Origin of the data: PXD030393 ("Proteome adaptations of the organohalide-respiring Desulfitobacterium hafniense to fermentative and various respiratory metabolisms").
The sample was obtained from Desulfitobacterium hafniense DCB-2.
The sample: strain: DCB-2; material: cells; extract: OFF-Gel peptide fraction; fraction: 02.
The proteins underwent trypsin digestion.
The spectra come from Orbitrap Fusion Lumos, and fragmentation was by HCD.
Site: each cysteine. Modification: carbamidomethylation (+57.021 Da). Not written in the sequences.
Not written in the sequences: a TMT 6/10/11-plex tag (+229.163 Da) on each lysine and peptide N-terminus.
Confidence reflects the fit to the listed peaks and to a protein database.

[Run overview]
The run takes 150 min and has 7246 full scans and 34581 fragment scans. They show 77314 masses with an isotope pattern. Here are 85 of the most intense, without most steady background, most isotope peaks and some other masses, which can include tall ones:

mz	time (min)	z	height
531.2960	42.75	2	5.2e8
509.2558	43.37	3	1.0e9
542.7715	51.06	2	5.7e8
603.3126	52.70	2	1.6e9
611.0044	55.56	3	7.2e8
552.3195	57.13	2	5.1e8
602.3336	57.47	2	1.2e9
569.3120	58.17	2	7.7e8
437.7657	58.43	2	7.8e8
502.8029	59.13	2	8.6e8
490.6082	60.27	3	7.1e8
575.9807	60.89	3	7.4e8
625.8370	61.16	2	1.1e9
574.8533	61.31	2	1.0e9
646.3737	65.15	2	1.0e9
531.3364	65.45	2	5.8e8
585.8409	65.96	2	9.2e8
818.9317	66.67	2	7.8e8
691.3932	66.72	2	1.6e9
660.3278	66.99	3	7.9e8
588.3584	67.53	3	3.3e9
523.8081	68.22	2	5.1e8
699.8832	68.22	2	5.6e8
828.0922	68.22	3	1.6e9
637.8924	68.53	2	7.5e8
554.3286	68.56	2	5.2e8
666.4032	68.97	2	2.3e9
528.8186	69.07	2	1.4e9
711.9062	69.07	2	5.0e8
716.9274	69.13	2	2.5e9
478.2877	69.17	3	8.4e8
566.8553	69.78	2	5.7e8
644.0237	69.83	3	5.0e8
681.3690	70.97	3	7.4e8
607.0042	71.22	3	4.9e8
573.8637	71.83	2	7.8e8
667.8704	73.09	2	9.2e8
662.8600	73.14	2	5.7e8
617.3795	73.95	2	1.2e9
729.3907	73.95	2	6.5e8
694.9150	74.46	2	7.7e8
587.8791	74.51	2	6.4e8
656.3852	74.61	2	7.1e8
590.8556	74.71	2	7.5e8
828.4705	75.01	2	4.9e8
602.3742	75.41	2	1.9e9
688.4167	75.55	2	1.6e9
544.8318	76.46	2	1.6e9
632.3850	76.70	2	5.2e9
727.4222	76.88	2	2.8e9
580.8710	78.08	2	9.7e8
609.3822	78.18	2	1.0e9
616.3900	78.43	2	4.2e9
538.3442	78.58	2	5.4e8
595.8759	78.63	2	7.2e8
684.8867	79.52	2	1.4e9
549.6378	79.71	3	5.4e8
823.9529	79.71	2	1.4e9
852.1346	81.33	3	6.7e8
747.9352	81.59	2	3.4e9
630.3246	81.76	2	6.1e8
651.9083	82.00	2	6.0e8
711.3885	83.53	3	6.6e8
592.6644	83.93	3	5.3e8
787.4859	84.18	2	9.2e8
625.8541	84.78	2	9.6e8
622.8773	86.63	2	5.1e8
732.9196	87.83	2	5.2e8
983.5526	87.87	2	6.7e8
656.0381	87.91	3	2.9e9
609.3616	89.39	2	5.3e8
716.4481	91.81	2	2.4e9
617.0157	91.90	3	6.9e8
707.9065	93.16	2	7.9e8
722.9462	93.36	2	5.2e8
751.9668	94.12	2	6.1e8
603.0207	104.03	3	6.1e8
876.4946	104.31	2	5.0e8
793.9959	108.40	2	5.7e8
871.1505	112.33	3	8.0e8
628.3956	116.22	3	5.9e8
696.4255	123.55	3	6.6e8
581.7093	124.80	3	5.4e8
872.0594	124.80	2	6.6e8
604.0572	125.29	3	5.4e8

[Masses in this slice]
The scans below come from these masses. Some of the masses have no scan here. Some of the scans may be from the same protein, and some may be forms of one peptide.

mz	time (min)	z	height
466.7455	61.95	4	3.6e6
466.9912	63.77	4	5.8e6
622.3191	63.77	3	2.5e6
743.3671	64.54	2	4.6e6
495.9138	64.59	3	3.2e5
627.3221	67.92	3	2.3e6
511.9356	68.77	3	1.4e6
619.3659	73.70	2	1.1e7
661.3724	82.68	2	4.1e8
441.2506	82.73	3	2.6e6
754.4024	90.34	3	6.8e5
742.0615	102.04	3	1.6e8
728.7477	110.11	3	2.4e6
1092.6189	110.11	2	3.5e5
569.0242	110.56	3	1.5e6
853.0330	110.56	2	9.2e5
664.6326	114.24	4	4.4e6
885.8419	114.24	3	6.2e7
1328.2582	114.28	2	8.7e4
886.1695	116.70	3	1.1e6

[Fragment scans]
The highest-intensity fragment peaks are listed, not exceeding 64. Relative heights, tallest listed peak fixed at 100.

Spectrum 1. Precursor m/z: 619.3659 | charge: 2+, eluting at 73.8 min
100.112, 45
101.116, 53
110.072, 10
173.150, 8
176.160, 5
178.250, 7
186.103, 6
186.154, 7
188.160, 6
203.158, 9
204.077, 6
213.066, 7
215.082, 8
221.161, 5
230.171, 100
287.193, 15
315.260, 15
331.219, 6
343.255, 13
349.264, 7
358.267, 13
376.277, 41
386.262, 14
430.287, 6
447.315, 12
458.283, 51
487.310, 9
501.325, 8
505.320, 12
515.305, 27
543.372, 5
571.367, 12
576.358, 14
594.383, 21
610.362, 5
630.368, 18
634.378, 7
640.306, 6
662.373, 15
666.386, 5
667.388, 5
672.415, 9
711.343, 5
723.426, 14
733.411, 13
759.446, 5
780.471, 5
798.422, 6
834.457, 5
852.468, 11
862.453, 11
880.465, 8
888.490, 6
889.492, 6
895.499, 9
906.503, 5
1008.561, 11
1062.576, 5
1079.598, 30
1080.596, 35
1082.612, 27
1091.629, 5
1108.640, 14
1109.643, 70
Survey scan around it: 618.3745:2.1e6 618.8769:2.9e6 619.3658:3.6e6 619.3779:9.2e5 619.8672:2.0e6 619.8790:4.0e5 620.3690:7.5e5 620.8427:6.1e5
Proposed peptides:
1) GVQ[Deamidated]FAEK (99%)
From: Methyl-accepting chemotaxis sensory transducer (Dhaf_4362, B8FVG5)
Fragment ions:
| m/z | ion |
|---|---|
| 230.17 | whole tag |
| 287.19 | b1 |
| 358.27 | a2 |
| 376.28 | y1 |
| 386.26 | b2 |
| 487.31 | a3 |
| 505.32 | y2 |
| 515.31 | b3 |
| 576.36 | y3 |
| 610.36 | p-H2O(2+) |
| 634.38 | a4 |
| 662.37 | b4 |
| 723.43 | y4 |
| 733.41 | b5 |
| 834.46 | y5-H2O |
| 852.47 | y5 |
| 862.45 | b6 |

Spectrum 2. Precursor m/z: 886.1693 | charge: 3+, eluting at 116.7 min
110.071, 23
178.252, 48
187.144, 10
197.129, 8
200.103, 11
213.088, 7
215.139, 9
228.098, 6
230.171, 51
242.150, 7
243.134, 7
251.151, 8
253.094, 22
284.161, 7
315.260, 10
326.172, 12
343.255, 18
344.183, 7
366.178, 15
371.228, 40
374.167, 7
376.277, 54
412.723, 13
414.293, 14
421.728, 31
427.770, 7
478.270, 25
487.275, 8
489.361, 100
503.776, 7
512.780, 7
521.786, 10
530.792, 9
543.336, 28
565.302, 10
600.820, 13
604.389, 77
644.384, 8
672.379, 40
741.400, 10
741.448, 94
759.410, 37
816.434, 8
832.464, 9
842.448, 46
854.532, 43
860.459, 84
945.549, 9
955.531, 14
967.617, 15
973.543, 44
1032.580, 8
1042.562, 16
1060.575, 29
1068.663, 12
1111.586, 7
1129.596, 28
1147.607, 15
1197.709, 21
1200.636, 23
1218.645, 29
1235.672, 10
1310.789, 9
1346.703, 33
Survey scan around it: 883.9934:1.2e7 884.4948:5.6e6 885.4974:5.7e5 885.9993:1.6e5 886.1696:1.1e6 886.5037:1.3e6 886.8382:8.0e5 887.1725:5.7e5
Proposed peptides:
1) LAEQ[Deamidated]STLSSAQIETIIHDIK (99%)
From: Methyl-accepting chemotaxis sensory transducer (Dhaf_4362, B8FVG5)
Fragment ions:
| m/z | ion |
|---|---|
| 110.07 | imm H |
| 187.14 | internal TL-CO |
| 197.13 | internal TL-H2O |
| 200.10 | internal AQ |
| 215.14 | internal TL |
| 230.17 | whole tag |
| 242.15 | internal QI |
| 243.13 | internal IE |
| 251.15 | internal IH |
| 253.09 | internal HD |
| 315.26 | a1 |
| 326.17 | internal IET-H2O |
| 343.26 | b1 |
| 344.18 | internal IET |
| 366.18 | internal IHD |
| 371.23 | y4(2+) |
| 374.17 | internal SSAQ |
| 376.28 | y1 |
| 414.29 | b2 |
| 427.77 | y5(2+) |
| 489.36 | y2 |
| 543.34 | b3 |
| 604.39 | y3 |
| 644.38 | a4 |
| 672.38 | b4 |
| 741.40 | b5-H2O |
| 741.45 | y4 |
| 759.41 | b5 |
| 832.46 | a6 |
| 842.45 | b6-H2O |
| 854.53 | y5 |
| 860.46 | b6 |
| 945.55 | a7 |
| 955.53 | b7-H2O |
| 967.62 | y6 |
| 973.54 | b7 |
| 1032.58 | a8 |
| 1042.56 | b8-H2O |
| 1060.58 | b8 |
| 1068.66 | y7 |
| 1129.60 | b9-H2O |
| 1147.61 | b9 |
| 1197.71 | y8 |
| 1200.64 | b10-H2O |
| 1218.65 | b10 |
| 1310.79 | y9 |
| 1346.70 | b11 |

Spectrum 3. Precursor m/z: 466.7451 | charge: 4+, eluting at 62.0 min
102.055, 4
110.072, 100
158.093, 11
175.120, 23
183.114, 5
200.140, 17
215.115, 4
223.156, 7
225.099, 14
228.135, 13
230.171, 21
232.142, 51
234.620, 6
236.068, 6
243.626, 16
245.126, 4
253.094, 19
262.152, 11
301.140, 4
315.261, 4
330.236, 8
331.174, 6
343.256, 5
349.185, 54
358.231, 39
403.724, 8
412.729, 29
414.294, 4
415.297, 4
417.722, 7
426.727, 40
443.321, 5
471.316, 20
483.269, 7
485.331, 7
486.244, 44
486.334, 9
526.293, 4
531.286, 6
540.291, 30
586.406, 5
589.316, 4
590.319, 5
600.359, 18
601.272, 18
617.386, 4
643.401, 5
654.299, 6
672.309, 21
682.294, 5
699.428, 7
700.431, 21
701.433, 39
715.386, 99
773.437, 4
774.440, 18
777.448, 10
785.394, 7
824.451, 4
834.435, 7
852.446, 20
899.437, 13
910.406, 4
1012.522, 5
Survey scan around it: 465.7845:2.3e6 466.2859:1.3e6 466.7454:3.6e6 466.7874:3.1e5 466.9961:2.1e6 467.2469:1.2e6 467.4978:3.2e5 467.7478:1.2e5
Proposed peptides:
1) QIEDHINLADHSSR (99%)
From: Methyl-accepting chemotaxis sensory transducer (Dhaf_4362, B8FVG5)
Fragment ions:
| m/z | ion |
|---|---|
| 102.06 | imm E |
| 110.07 | imm H |
| 158.09 | y1-NH3 |
| 175.12 | y1 |
| 200.14 | internal IN-CO |
| 225.10 | internal HS |
| 228.14 | internal IN |
| 230.17 | whole tag |
| 234.62 | y4-H2O(2+) |
| 243.63 | y4(2+) |
| 245.13 | y2-NH3 |
| 253.09 | internal DH |
| 262.15 | y2 |
| 301.14 | y5(2+) |
| 330.24 | a1 |
| 331.17 | y3-H2O |
| 349.19 | y3 |
| 358.23 | b1 |
| 417.72 | b5-H2O(2+) |
| 426.73 | b5(2+) |
| 443.32 | a2 |
| 471.32 | b2 |
| 483.27 | b6(2+) |
| 486.24 | y4 |
| 531.29 | b7-H2O(2+) |
| 540.29 | b7(2+) |
| 600.36 | b3 |
| 601.27 | y5 |
| 654.30 | y6-H2O |
| 672.31 | y6 |
| 715.39 | b4 |
| 785.39 | y7 |
| 824.45 | a5 |
| 834.44 | b5-H2O |
| 852.45 | b5 |
| 899.44 | y8 |
| 1012.52 | y9 |

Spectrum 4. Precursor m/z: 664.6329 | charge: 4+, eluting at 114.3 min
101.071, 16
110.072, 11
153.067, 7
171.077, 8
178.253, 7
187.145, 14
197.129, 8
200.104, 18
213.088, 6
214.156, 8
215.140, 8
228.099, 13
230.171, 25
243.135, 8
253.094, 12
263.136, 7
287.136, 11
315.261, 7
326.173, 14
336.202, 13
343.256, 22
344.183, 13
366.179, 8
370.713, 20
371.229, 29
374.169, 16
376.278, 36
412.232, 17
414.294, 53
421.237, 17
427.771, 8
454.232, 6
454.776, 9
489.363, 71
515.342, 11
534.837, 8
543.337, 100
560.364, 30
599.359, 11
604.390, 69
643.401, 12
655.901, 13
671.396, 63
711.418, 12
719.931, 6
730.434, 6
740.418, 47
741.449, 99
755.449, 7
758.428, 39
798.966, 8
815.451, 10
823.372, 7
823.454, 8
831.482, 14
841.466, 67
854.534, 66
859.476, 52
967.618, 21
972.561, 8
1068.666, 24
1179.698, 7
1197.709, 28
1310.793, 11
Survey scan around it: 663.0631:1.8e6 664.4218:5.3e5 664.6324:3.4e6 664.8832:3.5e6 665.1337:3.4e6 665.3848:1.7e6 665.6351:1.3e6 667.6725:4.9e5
Relative to scan 2, this peptide measures about 0.98 Da lighter. The peaks in common include that scan's y4, y4(2+), y5, y5(2+), y6, y7, y8 and y9. Moved by the same mass: scan 2's b4 to 671.40, b5 to 758.43, b6 to 859.48, b7 to 972.56.
Proposed peptides:
1) LAEQSTLSSAQIETIIHDIK (99%)
From: Methyl-accepting chemotaxis sensory transducer (Dhaf_4362, B8FVG5)
Fragment ions:
| m/z | ion |
|---|---|
| 101.07 | imm Q |
| 110.07 | imm H |
| 187.15 | internal TL-CO |
| 197.13 | internal TL-H2O |
| 200.10 | internal AQ |
| 215.14 | internal TL |
| 230.17 | whole tag |
| 243.14 | internal IE |
| 253.09 | internal HD |
| 287.14 | internal SAQ |
| 315.26 | a1 |
| 326.17 | internal IET-H2O |
| 343.26 | b1 |
| 344.18 | internal IET |
| 366.18 | internal IHD |
| 371.23 | y4(2+) |
| 374.17 | internal SSAQ |
| 376.28 | y1 |
| 414.29 | b2 |
| 427.77 | y5(2+) |
| 489.36 | y2 |
| 515.34 | a3 |
| 534.84 | y7(2+) |
| 543.34 | b3 |
| 599.36 | y8(2+) |
| 604.39 | y3 |
| 643.40 | a4 |
| 655.90 | y9(2+) |
| 671.40 | b4 |
| 711.42 | y10-NH3(2+) |
| 719.93 | y10(2+) |
| 730.43 | a5 |
| 740.42 | b5-H2O |
| 741.45 | y4 |
| 755.45 | y11(2+) |
| 758.43 | b5 |
| 798.97 | y12(2+) |
| 831.48 | a6 |
| 841.47 | b6-H2O |
| 854.53 | y5 |
| 859.48 | b6 |
| 967.62 | y6 |
| 972.56 | b7 |
| 1068.67 | y7 |
| 1179.70 | y8-H2O |
| 1197.71 | y8 |
| 1310.79 | y9 |

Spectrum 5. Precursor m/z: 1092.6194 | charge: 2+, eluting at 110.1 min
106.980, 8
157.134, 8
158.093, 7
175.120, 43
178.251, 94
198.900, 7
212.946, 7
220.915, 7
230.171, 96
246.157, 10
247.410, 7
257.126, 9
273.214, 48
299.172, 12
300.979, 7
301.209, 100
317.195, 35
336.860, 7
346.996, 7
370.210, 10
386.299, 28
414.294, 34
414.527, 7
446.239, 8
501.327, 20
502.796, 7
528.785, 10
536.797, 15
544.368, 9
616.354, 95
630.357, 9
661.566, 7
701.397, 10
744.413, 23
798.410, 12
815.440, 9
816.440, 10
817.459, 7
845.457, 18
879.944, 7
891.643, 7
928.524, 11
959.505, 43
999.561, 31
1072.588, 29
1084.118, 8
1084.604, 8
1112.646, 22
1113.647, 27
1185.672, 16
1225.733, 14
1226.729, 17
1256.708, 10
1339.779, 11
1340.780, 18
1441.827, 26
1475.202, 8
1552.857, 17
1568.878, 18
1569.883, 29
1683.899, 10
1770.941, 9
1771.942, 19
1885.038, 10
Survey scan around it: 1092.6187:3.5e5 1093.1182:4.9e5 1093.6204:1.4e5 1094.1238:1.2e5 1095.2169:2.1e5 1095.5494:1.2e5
Proposed peptides:
1) AISDQTNLLALNAAIEAAR (99%)
From: Methyl-accepting chemotaxis sensory transducer (Dhaf_4362, B8FVG5)
Fragment ions:
| m/z | ion |
|---|---|
| 158.09 | y1-NH3 |
| 175.12 | y1 |
| 230.17 | whole tag |
| 246.16 | y2 |
| 257.13 | internal NAA |
| 273.21 | a1 |
| 299.17 | internal ALN |
| 301.21 | b1 |
| 317.20 | y3 |
| 370.21 | internal ALNA |
| 386.30 | a2 |
| 414.29 | b2 |
| 446.24 | y4 |
| 501.33 | b3 |
| 616.35 | b4 |
| 630.36 | y6 |
| 701.40 | y7 |
| 744.41 | b5 |
| 798.41 | y8-NH3 |
| 815.44 | y8 |
| 817.46 | a6 |
| 845.46 | b6 |
| 928.52 | y9 |
| 959.51 | b7 |
| 999.56 | y10 |
| 1072.59 | b8 |
| 1112.65 | y11 |
| 1113.65 | y11 M+1 |
| 1185.67 | b9 |
| 1225.73 | y12 |
| 1226.73 | y12 M+1 |
| 1256.71 | b10 |
| 1339.78 | y13 |
| 1340.78 | y13 M+1 |
| 1568.88 | y15 |
| 1569.88 | y15 M+1 |
| 1683.90 | y16 |
| 1770.94 | y17 |
| 1771.94 | y17 M+1 |

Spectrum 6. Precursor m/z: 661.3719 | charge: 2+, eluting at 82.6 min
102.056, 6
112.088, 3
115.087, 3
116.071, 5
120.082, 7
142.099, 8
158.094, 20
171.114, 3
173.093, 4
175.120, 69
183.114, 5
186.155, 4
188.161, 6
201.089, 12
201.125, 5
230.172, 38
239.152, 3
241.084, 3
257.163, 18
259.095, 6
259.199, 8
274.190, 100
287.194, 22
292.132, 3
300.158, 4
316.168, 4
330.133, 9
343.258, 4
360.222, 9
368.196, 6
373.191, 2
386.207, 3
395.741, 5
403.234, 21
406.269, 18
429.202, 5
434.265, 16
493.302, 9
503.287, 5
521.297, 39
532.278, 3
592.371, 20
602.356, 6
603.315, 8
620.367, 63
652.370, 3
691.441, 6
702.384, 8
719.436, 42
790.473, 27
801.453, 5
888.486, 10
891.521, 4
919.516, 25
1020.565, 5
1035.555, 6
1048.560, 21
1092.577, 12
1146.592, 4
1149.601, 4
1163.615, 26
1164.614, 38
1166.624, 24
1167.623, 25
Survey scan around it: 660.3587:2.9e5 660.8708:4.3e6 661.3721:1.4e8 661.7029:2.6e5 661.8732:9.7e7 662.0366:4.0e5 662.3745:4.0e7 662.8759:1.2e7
Proposed peptides:
1) GFSVVAEEVR (99%)
From: Methyl-accepting chemotaxis sensory transducer (Dhaf_4362, B8FVG5)
Fragment ions:
| m/z | ion |
|---|---|
| 102.06 | imm E |
| 112.09 | imm R-NH3 |
| 120.08 | imm F |
| 158.09 | y1-NH3 |
| 171.11 | internal VA |
| 173.09 | internal AE-CO |
| 175.12 | y1 |
| 201.09 | internal AE |
| 230.17 | whole tag |
| 241.08 | internal EE-H2O |
| 257.16 | y2-NH3 |
| 259.10 | internal EE |
| 259.20 | a1 |
| 274.19 | y2 |
| 287.19 | b1 |
| 300.16 | internal VAE |
| 330.13 | internal AEE |
| 386.21 | y3-NH3 |
| 403.23 | y3 |
| 406.27 | a2 |
| 429.20 | internal VAEE |
| 434.27 | b2 |
| 493.30 | a3 |
| 503.29 | b3-H2O |
| 521.30 | b3 |
| 532.28 | y4 |
| 592.37 | a4 |
| 602.36 | b4-H2O |
| 603.32 | y5 |
| 620.37 | b4 |
| 652.37 | p-H2O(2+) |
| 691.44 | a5 |
| 702.38 | y6 |
| 719.44 | b5 |
| 790.47 | b6 |
| 801.45 | y7 |
| 888.49 | y8 |
| 891.52 | a7 |
| 919.52 | b7 |
| 1020.57 | a8 |
| 1035.56 | y9 |
| 1048.56 | b8 |

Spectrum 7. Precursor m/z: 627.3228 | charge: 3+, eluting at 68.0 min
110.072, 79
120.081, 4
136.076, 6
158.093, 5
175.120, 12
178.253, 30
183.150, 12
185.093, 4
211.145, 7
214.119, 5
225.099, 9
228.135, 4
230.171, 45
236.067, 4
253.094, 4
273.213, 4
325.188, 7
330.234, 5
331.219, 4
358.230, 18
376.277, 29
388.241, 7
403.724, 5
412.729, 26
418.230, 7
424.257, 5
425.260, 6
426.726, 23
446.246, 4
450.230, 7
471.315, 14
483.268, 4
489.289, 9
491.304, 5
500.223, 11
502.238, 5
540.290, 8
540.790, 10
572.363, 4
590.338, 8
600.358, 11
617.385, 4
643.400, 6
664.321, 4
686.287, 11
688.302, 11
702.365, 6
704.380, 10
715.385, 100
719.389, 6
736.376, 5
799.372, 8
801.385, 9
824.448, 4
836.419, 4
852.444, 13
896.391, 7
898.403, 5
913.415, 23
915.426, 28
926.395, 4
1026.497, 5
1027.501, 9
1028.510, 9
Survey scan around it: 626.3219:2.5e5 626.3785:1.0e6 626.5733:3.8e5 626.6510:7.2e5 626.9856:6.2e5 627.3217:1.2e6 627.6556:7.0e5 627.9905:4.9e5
Compared with scan 3, the neutral mass is about 16.00 Da heavier. Shared peaks include that scan's b2, b3, b4, b5, b5(2+), b6(2+), b7(2+) and y1. Moved by the same mass: that scan's y4 to 502.24, y6 to 688.30, y7 to 801.39, y8 to 915.43, y9 to 1028.51.
Proposed peptides:
1) QIEDHINLADH[Oxidation]SSR (70%)
From: Methyl-accepting chemotaxis sensory transducer (Dhaf_4362, B8FVG5), if the peptide is right
Fragment ions:
| m/z | ion |
|---|---|
| 110.07 | imm H |
| 158.09 | y1-NH3 |
| 175.12 | y1 |
| 225.10 | internal DH-CO |
| 228.14 | internal IN |
| 230.17 | whole tag |
| 253.09 | internal DH |
| 330.23 | a1 |
| 358.23 | b1 |
| 426.73 | b5(2+) |
| 471.32 | b2 |
| 483.27 | b6(2+) |
| 502.24 | y4 |
| 540.29 | b7(2+) |
| 540.79 | b7(2+) M+1 |
| 572.36 | a3 |
| 600.36 | b3 |
| 688.30 | y6 |
| 715.39 | b4 |
| 801.39 | y7 |
| 824.45 | a5 |
| 852.44 | b5 |
| 898.40 | y8-NH3 |
| 915.43 | y8 |
| 1028.51 | y9 |

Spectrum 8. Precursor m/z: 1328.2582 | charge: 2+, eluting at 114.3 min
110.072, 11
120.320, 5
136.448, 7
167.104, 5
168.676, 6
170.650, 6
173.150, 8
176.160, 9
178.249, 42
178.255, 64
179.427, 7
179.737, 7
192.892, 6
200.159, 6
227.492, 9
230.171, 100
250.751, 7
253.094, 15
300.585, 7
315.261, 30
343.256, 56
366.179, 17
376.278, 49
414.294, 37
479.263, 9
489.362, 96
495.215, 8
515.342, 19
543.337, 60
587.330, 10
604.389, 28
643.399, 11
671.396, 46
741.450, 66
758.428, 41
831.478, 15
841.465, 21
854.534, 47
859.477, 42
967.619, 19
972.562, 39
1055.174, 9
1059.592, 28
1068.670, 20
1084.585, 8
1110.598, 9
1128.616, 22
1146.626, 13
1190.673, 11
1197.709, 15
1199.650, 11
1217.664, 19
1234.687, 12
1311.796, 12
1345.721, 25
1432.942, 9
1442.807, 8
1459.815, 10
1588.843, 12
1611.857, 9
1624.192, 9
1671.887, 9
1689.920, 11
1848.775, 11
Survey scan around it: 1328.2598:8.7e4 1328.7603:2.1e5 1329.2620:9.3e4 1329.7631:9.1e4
The same neutral mass as scan 4, at another charge and at about the same time. The peaks in common include scan 4's y1, y2, y3, y4, y5, y6, y7 and y8.
Proposed peptides:
1) LAEQSTLSSAQIETIIHDIK (99%)
From: Methyl-accepting chemotaxis sensory transducer (Dhaf_4362, B8FVG5)
Fragment ions:
| m/z | ion |
|---|---|
| 110.07 | imm H |
| 230.17 | whole tag |
| 253.09 | internal HD |
| 315.26 | a1 |
| 343.26 | b1 |
| 366.18 | internal IHD |
| 376.28 | y1 |
| 414.29 | b2 |
| 479.26 | internal IIHD |
| 489.36 | y2 |
| 515.34 | a3 |
| 543.34 | b3 |
| 604.39 | y3 |
| 643.40 | a4 |
| 671.40 | b4 |
| 741.45 | y4 |
| 758.43 | b5 |
| 831.48 | a6 |
| 841.47 | b6-H2O |
| 854.53 | y5 |
| 859.48 | b6 |
| 967.62 | y6 |
| 972.56 | b7 |
| 1059.59 | b8 |
| 1068.67 | y7 |
| 1128.62 | b9-H2O |
| 1146.63 | b9 |
| 1197.71 | y8 |
| 1199.65 | b10-H2O |
| 1217.66 | b10 |
| 1345.72 | b11 |
| 1671.89 | b14-NH3 |

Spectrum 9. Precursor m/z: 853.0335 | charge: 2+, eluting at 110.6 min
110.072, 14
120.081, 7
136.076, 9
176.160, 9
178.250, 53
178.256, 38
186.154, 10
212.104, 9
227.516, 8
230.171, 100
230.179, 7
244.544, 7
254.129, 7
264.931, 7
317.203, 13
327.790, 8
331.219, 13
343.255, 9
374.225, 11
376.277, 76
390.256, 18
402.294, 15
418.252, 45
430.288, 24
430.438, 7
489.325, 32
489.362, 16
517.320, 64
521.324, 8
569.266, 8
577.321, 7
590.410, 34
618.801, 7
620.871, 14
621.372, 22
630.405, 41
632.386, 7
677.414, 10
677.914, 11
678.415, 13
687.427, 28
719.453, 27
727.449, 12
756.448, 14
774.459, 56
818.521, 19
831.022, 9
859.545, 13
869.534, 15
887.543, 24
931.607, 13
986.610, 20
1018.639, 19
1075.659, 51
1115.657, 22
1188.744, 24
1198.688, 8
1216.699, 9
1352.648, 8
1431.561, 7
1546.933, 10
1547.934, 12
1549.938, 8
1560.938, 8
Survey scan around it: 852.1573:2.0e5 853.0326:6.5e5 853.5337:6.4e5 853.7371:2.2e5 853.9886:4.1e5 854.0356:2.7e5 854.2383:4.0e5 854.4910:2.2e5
Proposed peptides:
1) STVIGSIVETIK (99%)
From: Methyl-accepting chemotaxis sensory transducer (Dhaf_4362, B8FVG5)
Fragment ions:
| m/z | ion |
|---|---|
| 230.17 | whole tag |
| 317.20 | b1 |
| 376.28 | y1 |
| 390.26 | a2 |
| 418.25 | b2 |
| 489.33 | a3 |
| 489.36 | y2 |
| 517.32 | b3 |
| 590.41 | y3 |
| 630.41 | b4 |
| 687.43 | b5 |
| 719.45 | y4 |
| 756.45 | b6-H2O |
| 774.46 | b6 |
| 818.52 | y5 |
| 859.55 | a7 |
| 869.53 | b7-H2O |
| 887.54 | b7 |
| 931.61 | y6 |
| 986.61 | b8 |
| 1018.64 | y7 |
| 1075.66 | y8 |
| 1115.66 | b9 |
| 1188.74 | y9 |
| 1198.69 | b10-H2O |
| 1216.70 | b10 |

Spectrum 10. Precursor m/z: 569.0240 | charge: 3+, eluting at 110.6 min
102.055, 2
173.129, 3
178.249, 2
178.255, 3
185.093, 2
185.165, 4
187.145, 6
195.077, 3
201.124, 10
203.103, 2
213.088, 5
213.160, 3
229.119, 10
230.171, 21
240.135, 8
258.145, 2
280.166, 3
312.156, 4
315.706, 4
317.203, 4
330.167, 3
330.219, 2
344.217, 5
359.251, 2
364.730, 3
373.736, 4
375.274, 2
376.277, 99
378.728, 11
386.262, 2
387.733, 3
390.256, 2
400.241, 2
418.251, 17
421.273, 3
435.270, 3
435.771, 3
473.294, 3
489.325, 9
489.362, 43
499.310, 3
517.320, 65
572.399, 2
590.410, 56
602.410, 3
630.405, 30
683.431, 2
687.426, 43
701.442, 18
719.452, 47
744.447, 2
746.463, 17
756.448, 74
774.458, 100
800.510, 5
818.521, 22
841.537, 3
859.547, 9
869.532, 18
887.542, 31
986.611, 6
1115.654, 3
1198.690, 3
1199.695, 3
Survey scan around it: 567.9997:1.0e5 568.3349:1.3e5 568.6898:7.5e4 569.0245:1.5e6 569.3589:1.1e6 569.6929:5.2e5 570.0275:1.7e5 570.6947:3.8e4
Same neutral mass as scan 9, in a different charge state and at about the same time. Recurring here: scan 9's b7, b8, b9, y1, y2, y3, y4 and y5.
Proposed peptides:
1) STVIGSIVETIK (99%)
From: Methyl-accepting chemotaxis sensory transducer (Dhaf_4362, B8FVG5)
Fragment ions:
| m/z | ion |
|---|---|
| 102.06 | imm E |
| 173.13 | internal TV-CO |
| 185.17 | internal VI-CO |
| 201.12 | internal TV |
| 213.16 | internal VI |
| 229.12 | internal VE |
| 230.17 | whole tag |
| 240.14 | internal IGS-H2O |
| 258.15 | internal IGS |
| 312.16 | internal VET-H2O |
| 317.20 | b1 |
| 330.17 | internal VET |
| 359.25 | y1-NH3 |
| 376.28 | y1 |
| 390.26 | a2 |
| 400.24 | b2-H2O |
| 418.25 | b2 |
| 489.33 | a3 |
| 489.36 | y2 |
| 499.31 | b3-H2O |
| 517.32 | b3 |
| 572.40 | y3-H2O |
| 590.41 | y3 |
| 602.41 | a4 |
| 630.41 | b4 |
| 687.43 | b5 |
| 701.44 | y4-H2O |
| 719.45 | y4 |
| 746.46 | a6 |
| 756.45 | b6-H2O |
| 774.46 | b6 |
| 800.51 | y5-H2O |
| 818.52 | y5 |
| 859.55 | a7 |
| 869.53 | b7-H2O |
| 887.54 | b7 |
| 986.61 | b8 |
| 1115.65 | b9 |
| 1198.69 | b10-H2O |
| 1199.70 | b10-H2O M+1 |

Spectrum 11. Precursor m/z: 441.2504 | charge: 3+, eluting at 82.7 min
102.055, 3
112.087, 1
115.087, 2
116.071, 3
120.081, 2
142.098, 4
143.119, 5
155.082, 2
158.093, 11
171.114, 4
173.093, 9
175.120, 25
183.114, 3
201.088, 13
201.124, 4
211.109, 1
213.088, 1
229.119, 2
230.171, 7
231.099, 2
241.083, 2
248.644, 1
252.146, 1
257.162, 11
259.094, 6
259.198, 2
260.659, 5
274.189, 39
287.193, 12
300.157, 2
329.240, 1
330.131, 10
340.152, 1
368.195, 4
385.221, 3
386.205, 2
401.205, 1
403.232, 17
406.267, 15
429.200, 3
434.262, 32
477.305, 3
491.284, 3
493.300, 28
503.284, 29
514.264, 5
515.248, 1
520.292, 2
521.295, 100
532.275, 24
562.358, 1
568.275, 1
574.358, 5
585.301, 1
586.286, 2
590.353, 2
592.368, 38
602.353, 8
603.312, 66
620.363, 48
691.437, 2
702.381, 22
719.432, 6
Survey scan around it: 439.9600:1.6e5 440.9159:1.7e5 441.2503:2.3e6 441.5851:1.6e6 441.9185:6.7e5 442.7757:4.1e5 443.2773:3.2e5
The same neutral mass as scan 6, at another charge and at about the same time. Shared peaks include scan 6's b4, b5, y1, y2, y3, y4, y5 and y6.
Proposed peptides:
1) GFSVVAEEVR (99%)
From: Methyl-accepting chemotaxis sensory transducer (Dhaf_4362, B8FVG5)
Fragment ions:
| m/z | ion |
|---|---|
| 102.06 | imm E |
| 112.09 | imm R-NH3 |
| 120.08 | imm F |
| 143.12 | internal VA-CO |
| 158.09 | y1-NH3 |
| 171.11 | internal VA |
| 173.09 | internal AE-CO |
| 175.12 | y1 |
| 201.09 | internal AE |
| 201.12 | internal EV-CO |
| 211.11 | internal EV-H2O |
| 229.12 | internal EV |
| 230.17 | whole tag |
| 231.10 | internal EE-CO |
| 241.08 | internal EE-H2O |
| 257.16 | y2-NH3 |
| 259.09 | internal EE |
| 259.20 | a1 |
| 274.19 | y2 |
| 287.19 | b1 |
| 300.16 | internal VAE |
| 330.13 | internal AEE |
| 385.22 | y3-H2O |
| 386.21 | y3-NH3 |
| 403.23 | y3 |
| 406.27 | a2 |
| 429.20 | internal VAEE |
| 434.26 | b2 |
| 493.30 | a3 |
| 503.28 | b3-H2O |
| 514.26 | y4-H2O |
| 515.25 | y4-NH3 |
| 521.30 | b3 |
| 532.28 | y4 |
| 585.30 | y5-H2O |
| 586.29 | y5-NH3 |
| 592.37 | a4 |
| 602.35 | b4-H2O |
| 603.31 | y5 |
| 620.36 | b4 |
| 691.44 | a5 |
| 702.38 | y6 |
| 719.43 | b5 |

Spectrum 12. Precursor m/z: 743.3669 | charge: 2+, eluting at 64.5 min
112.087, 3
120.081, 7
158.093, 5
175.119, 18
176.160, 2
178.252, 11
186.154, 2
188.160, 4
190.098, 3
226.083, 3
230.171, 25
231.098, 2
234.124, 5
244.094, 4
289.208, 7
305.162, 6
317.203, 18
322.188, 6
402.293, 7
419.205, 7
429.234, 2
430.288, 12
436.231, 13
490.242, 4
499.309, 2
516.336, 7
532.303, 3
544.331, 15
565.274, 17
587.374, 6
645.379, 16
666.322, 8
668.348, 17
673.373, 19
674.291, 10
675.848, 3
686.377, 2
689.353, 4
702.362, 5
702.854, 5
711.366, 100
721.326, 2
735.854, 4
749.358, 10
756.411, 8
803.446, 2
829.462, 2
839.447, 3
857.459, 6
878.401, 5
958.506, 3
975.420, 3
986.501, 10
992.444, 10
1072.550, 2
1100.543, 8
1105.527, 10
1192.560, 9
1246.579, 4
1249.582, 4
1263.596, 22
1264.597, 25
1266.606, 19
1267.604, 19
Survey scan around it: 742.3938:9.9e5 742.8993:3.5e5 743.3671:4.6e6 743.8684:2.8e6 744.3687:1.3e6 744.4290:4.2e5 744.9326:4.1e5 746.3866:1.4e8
Proposed peptides:
1) SLNQ[Deamidated]M[Oxidation]TENFR (98%)
From: Methyl-accepting chemotaxis sensory transducer (Dhaf_4362, B8FVG5)
Fragment ions:
| m/z | ion |
|---|---|
| 112.09 | imm R-NH3 |
| 120.08 | imm F |
| 158.09 | y1-NH3 |
| 175.12 | y1 |
| 230.17 | whole tag |
| 289.21 | a1 |
| 305.16 | y2-NH3 |
| 317.20 | b1 |
| 322.19 | y2 |
| 402.29 | a2 |
| 419.21 | y3-NH3 |
| 430.29 | b2 |
| 436.23 | y3 |
| 516.34 | a3 |
| 544.33 | b3 |
| 565.27 | y4 |
| 645.38 | a4 |
| 666.32 | y5 |
| 673.37 | b4 |
| 711.37 | p-CH4SO(2+) |
| 749.36 | y6-CH4SO |
| 756.41 | b5-CH4SO |
| 857.46 | b6-CH4SO |
| 878.40 | y7-CH4SO |
| 986.50 | b7-CH4SO |
| 992.44 | y8-CH4SO |
| 1100.54 | b8-CH4SO |
| 1105.53 | y9-CH4SO |

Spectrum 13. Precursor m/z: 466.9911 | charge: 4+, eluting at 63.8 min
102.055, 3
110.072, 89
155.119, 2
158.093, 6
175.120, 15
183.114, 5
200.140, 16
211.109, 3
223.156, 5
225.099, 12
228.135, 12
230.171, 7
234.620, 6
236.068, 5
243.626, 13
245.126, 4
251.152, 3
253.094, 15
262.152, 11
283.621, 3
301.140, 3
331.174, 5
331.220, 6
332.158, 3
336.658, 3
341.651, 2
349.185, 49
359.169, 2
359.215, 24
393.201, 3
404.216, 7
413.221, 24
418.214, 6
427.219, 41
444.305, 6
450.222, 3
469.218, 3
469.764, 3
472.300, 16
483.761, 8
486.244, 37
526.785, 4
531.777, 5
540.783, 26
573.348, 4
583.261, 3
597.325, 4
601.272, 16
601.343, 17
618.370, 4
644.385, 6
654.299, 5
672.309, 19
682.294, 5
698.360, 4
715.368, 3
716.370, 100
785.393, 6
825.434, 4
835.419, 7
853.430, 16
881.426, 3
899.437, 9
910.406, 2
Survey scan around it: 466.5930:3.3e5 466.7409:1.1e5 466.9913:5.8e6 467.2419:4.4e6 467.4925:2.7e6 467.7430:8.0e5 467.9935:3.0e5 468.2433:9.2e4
Relative to scan 3, this peptide measures about 0.98 Da heavier. Recurring here: that scan's y3, y4, y4(2+), y5, y5(2+), y6, y7 and y8. Shifted by that mass: that scan's b1 to 359.22, b2 to 472.30, b3 to 601.34, b4 to 716.37, b5 to 853.43.
Proposed peptides:
1) Q[Deamidated]IEDHINLADHSSR (99%)
From: Methyl-accepting chemotaxis sensory transducer (Dhaf_4362, B8FVG5)
Fragment ions:
| m/z | ion |
|---|---|
| 102.06 | imm E |
| 110.07 | imm H |
| 158.09 | y1-NH3 |
| 175.12 | y1 |
| 200.14 | internal IN-CO |
| 223.16 | internal HI-CO |
| 225.10 | internal HS |
| 228.14 | internal IN |
| 230.17 | whole tag |
| 234.62 | y4-H2O(2+) |
| 243.63 | y4(2+) |
| 245.13 | y2-NH3 |
| 251.15 | internal HI |
| 253.09 | internal DH |
| 262.15 | y2 |
| 301.14 | y5(2+) |
| 331.17 | y3-H2O |
| 331.22 | a1 |
| 332.16 | y3-NH3 |
| 336.66 | y6(2+) |
| 349.19 | y3 |
| 359.22 | b1 |
| 393.20 | y7(2+) |
| 418.21 | b5-H2O(2+) |
| 427.22 | b5(2+) |
| 444.31 | a2 |
| 450.22 | y8(2+) |
| 469.22 | y4-NH3 |
| 472.30 | b2 |
| 483.76 | b6(2+) |
| 486.24 | y4 |
| 531.78 | b7-H2O(2+) |
| 540.78 | b7(2+) |
| 573.35 | a3 |
| 583.26 | y5-H2O |
| 597.33 | b8(2+) |
| 601.27 | y5 |
| 601.34 | b3 |
| 654.30 | y6-H2O |
| 672.31 | y6 |
| 698.36 | b4-H2O |
| 716.37 | b4 |
| 785.39 | y7 |
| 825.43 | a5 |
| 835.42 | b5-H2O |
| 853.43 | b5 |
| 881.43 | y8-H2O |
| 899.44 | y8 |

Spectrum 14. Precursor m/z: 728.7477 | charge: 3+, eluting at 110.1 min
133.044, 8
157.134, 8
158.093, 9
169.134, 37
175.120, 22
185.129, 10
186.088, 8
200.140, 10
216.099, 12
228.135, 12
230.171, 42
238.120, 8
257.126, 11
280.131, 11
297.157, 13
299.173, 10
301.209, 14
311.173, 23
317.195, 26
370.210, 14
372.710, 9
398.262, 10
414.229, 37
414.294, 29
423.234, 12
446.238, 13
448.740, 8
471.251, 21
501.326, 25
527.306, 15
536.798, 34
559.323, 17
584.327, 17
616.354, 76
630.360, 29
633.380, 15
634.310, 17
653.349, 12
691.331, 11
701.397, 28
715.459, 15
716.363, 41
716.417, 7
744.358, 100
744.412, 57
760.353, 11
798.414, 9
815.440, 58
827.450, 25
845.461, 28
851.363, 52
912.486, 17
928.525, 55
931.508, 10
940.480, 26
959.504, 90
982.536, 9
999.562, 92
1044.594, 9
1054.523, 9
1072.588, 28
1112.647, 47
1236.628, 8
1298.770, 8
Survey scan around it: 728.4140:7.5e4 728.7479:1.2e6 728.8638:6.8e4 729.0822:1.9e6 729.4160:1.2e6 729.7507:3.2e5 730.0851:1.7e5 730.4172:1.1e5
Same neutral mass as scan 5, at another charge and at about the same time. The peaks in common include that scan's y3, y4, y6, y7, y8, y9, y10 and y11.
Proposed peptides:
1) AISDQTNLLALNAAIEAAR (99%)
From: Methyl-accepting chemotaxis sensory transducer (Dhaf_4362, B8FVG5)
Fragment ions:
| m/z | ion |
|---|---|
| 157.13 | internal LA-CO |
| 158.09 | y1-NH3 |
| 175.12 | y1 |
| 185.13 | internal LA |
| 186.09 | internal NA |
| 200.14 | internal NL-CO |
| 216.10 | internal TN |
| 228.14 | internal NL |
| 230.17 | whole tag |
| 257.13 | internal NAA |
| 299.17 | internal ALN |
| 301.21 | b1 |
| 317.20 | y3 |
| 370.21 | internal ALNA |
| 414.29 | b2 |
| 446.24 | y4 |
| 501.33 | b3 |
| 559.32 | y5 |
| 616.35 | b4 |
| 630.36 | y6 |
| 701.40 | y7 |
| 716.42 | a5 |
| 744.41 | b5 |
| 798.41 | y8-NH3 |
| 815.44 | y8 |
| 827.45 | b6-H2O |
| 845.46 | b6 |
| 928.53 | y9 |
| 931.51 | a7 |
| 959.50 | b7 |
| 982.54 | y10-NH3 |
| 999.56 | y10 |
| 1044.59 | a8 |
| 1072.59 | b8 |
| 1112.65 | y11 |

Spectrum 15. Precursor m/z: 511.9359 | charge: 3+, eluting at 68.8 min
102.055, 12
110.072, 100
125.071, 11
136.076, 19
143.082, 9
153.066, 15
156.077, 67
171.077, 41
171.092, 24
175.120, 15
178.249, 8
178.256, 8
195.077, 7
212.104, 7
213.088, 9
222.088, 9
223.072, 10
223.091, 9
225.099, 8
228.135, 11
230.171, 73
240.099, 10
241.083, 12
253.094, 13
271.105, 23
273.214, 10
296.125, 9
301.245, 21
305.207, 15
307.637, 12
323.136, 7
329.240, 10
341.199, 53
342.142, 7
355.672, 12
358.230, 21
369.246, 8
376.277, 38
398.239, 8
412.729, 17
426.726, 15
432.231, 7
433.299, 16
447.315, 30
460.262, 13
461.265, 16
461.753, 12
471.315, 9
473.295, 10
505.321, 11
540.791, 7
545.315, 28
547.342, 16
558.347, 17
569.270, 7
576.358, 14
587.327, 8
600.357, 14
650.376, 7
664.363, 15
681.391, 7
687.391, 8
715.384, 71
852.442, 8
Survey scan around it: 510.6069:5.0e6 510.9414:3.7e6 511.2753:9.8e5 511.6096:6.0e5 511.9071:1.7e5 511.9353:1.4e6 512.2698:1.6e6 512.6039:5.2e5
Compared with scan 3, the neutral mass is about 330.17 Da lighter. The peaks in common include scan 3's b1, b2, b3, b4, b5 and b5(2+). Shifted by that mass: scan 3's y4 to 156.08 (y1 here), y5 to 271.11 (y2 here), y6 to 342.14 (y3 here), y8 to 569.27 (y5 here).
Proposed peptides:
1) QIEDHINLADH (99%)
From: Methyl-accepting chemotaxis sensory transducer (Dhaf_4362, B8FVG5)
Fragment ions:
| m/z | ion |
|---|---|
| 102.06 | imm E |
| 110.07 | imm H |
| 156.08 | y1 |
| 230.17 | whole tag |
| 253.09 | y2-H2O |
| 271.11 | y2 |
| 342.14 | y3 |
| 358.23 | b1 |
| 426.73 | b5(2+) |
| 471.32 | b2 |
| 569.27 | y5 |
| 600.36 | b3 |
| 687.39 | a4 |
| 715.38 | b4 |
| 852.44 | b5 |

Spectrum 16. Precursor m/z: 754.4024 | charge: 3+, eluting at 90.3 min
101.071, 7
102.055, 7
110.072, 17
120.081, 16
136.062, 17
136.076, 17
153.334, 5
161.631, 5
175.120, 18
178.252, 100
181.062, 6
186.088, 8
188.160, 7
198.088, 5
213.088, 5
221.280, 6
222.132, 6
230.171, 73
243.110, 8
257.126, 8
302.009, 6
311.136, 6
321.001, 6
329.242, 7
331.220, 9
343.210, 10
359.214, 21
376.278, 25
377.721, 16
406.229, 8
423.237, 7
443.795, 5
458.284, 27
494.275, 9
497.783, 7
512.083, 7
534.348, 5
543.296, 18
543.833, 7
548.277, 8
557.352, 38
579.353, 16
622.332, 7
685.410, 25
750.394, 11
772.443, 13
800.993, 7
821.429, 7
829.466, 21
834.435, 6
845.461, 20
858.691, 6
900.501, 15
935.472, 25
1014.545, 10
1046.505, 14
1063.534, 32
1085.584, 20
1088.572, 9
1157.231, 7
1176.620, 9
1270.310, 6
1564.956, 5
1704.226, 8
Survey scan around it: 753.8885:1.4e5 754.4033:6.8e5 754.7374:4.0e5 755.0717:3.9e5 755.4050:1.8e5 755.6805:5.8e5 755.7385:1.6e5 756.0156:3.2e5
Proposed peptides:
1) EVVQSGANAIQNAQQAFTR (99%)
From: Methyl-accepting chemotaxis sensory transducer (Dhaf_4362, B8FVG5)
Fragment ions:
| m/z | ion |
|---|---|
| 101.07 | imm Q |
| 102.06 | imm E |
| 120.08 | imm F |
| 175.12 | y1 |
| 230.17 | whole tag |
| 243.11 | internal GAN |
| 257.13 | internal ANA |
| 331.22 | a1 |
| 359.21 | b1 |
| 423.24 | y3 |
| 458.28 | b2 |
| 494.28 | y4 |
| 557.35 | b3 |
| 622.33 | y5 |
| 685.41 | b4 |
| 750.39 | y6 |
| 772.44 | b5 |
| 821.43 | y7 |
| 829.47 | b6 |
| 900.50 | b7 |
| 935.47 | y8 |
| 1014.55 | b8 |
| 1046.51 | y9-NH3 |
| 1063.53 | y9 |
| 1085.58 | b9 |
| 1176.62 | y10 |

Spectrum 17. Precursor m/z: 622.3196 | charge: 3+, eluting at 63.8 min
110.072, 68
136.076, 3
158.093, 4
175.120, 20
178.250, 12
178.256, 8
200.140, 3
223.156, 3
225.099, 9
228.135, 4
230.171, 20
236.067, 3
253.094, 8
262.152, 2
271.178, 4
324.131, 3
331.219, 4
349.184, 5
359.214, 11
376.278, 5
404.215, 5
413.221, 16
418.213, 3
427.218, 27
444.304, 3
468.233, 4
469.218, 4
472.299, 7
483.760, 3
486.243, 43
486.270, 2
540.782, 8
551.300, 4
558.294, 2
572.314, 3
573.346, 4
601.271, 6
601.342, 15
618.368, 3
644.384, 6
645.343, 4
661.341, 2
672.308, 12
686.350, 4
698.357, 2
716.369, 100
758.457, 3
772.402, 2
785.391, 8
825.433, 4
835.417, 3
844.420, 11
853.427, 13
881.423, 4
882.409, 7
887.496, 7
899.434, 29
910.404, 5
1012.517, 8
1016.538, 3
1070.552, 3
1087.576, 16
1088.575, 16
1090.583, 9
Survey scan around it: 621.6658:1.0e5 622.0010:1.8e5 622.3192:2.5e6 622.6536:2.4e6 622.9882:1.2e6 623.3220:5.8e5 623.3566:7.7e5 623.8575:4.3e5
Same neutral mass as scan 13, at another charge and at about the same time. The peaks in common include scan 13's y1, y2, y3, y4, y5, y6, y7 and y8.
Proposed peptides:
1) Q[Deamidated]IEDHINLADHSSR (99%)
From: Methyl-accepting chemotaxis sensory transducer (Dhaf_4362, B8FVG5)
Fragment ions:
| m/z | ion |
|---|---|
| 110.07 | imm H |
| 158.09 | y1-NH3 |
| 175.12 | y1 |
| 200.14 | internal IN-CO |
| 225.10 | internal HS |
| 228.14 | internal IN |
| 230.17 | whole tag |
| 253.09 | internal DH |
| 262.15 | y2 |
| 324.13 | internal ADH |
| 331.22 | a1 |
| 349.18 | y3 |
| 359.21 | b1 |
| 418.21 | b5-H2O(2+) |
| 427.22 | b5(2+) |
| 444.30 | a2 |
| 468.23 | y4-H2O |
| 469.22 | y4-NH3 |
| 472.30 | b2 |
| 483.76 | b6(2+) |
| 486.24 | y4 |
| 540.78 | b7(2+) |
| 573.35 | a3 |
| 601.27 | y5 |
| 601.34 | b3 |
| 672.31 | y6 |
| 698.36 | b4-H2O |
| 716.37 | b4 |
| 785.39 | y7 |
| 825.43 | a5 |
| 835.42 | b5-H2O |
| 853.43 | b5 |
| 881.42 | y8-H2O |
| 882.41 | y8-NH3 |
| 899.43 | y8 |
| 1012.52 | y9 |

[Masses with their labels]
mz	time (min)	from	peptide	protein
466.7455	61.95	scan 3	QIEDHINLADHSSR	Methyl-accepting chemotaxis sensory transducer (B8FVG5)
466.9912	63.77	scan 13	Q[Deamidated]IEDHINLADHSSR	Methyl-accepting chemotaxis sensory transducer (B8FVG5)
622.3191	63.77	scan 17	Q[Deamidated]IEDHINLADHSSR	Methyl-accepting chemotaxis sensory transducer (B8FVG5)
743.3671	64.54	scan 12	SLNQ[Deamidated]M[Oxidation]TENFR	Methyl-accepting chemotaxis sensory transducer (B8FVG5)
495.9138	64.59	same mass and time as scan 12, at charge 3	SLNQ[Deamidated]M[Oxidation]TENFR	Methyl-accepting chemotaxis sensory transducer (B8FVG5)
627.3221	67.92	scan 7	QIEDHINLADH[Oxidation]SSR (uncertain)	Methyl-accepting chemotaxis sensory transducer (B8FVG5), if the peptide is right
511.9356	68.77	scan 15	QIEDHINLADH	Methyl-accepting chemotaxis sensory transducer (B8FVG5)
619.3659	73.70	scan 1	GVQ[Deamidated]FAEK	Methyl-accepting chemotaxis sensory transducer (B8FVG5)
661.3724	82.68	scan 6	GFSVVAEEVR	Methyl-accepting chemotaxis sensory transducer (B8FVG5)
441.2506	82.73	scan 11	GFSVVAEEVR	Methyl-accepting chemotaxis sensory transducer (B8FVG5)
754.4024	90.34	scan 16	EVVQSGANAIQNAQQAFTR	Methyl-accepting chemotaxis sensory transducer (B8FVG5)
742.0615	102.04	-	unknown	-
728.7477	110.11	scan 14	AISDQTNLLALNAAIEAAR	Methyl-accepting chemotaxis sensory transducer (B8FVG5)
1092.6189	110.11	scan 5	AISDQTNLLALNAAIEAAR	Methyl-accepting chemotaxis sensory transducer (B8FVG5)
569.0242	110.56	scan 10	STVIGSIVETIK	Methyl-accepting chemotaxis sensory transducer (B8FVG5)
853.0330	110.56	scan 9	STVIGSIVETIK	Methyl-accepting chemotaxis sensory transducer (B8FVG5)
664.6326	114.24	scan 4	LAEQSTLSSAQIETIIHDIK	Methyl-accepting chemotaxis sensory transducer (B8FVG5)
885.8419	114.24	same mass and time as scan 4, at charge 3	LAEQSTLSSAQIETIIHDIK	Methyl-accepting chemotaxis sensory transducer (B8FVG5)
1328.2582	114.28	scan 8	LAEQSTLSSAQIETIIHDIK	Methyl-accepting chemotaxis sensory transducer (B8FVG5)
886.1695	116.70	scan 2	LAEQ[Deamidated]STLSSAQIETIIHDIK	Methyl-accepting chemotaxis sensory transducer (B8FVG5)

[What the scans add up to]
- Scans 1, 2, 3, 4, 5, 6, 8, 9, 10, 11, 12, 13, 14, 15, 16 and 17: 9 peptides of Methyl-accepting chemotaxis sensory transducer (Dhaf_4362, B8FVG5). These scans cover residues 95-101, 126-135, 203-216, 257-287, 294-303, 305-324 and 339-357 of its 445 residues. Scan 7 may belong here too.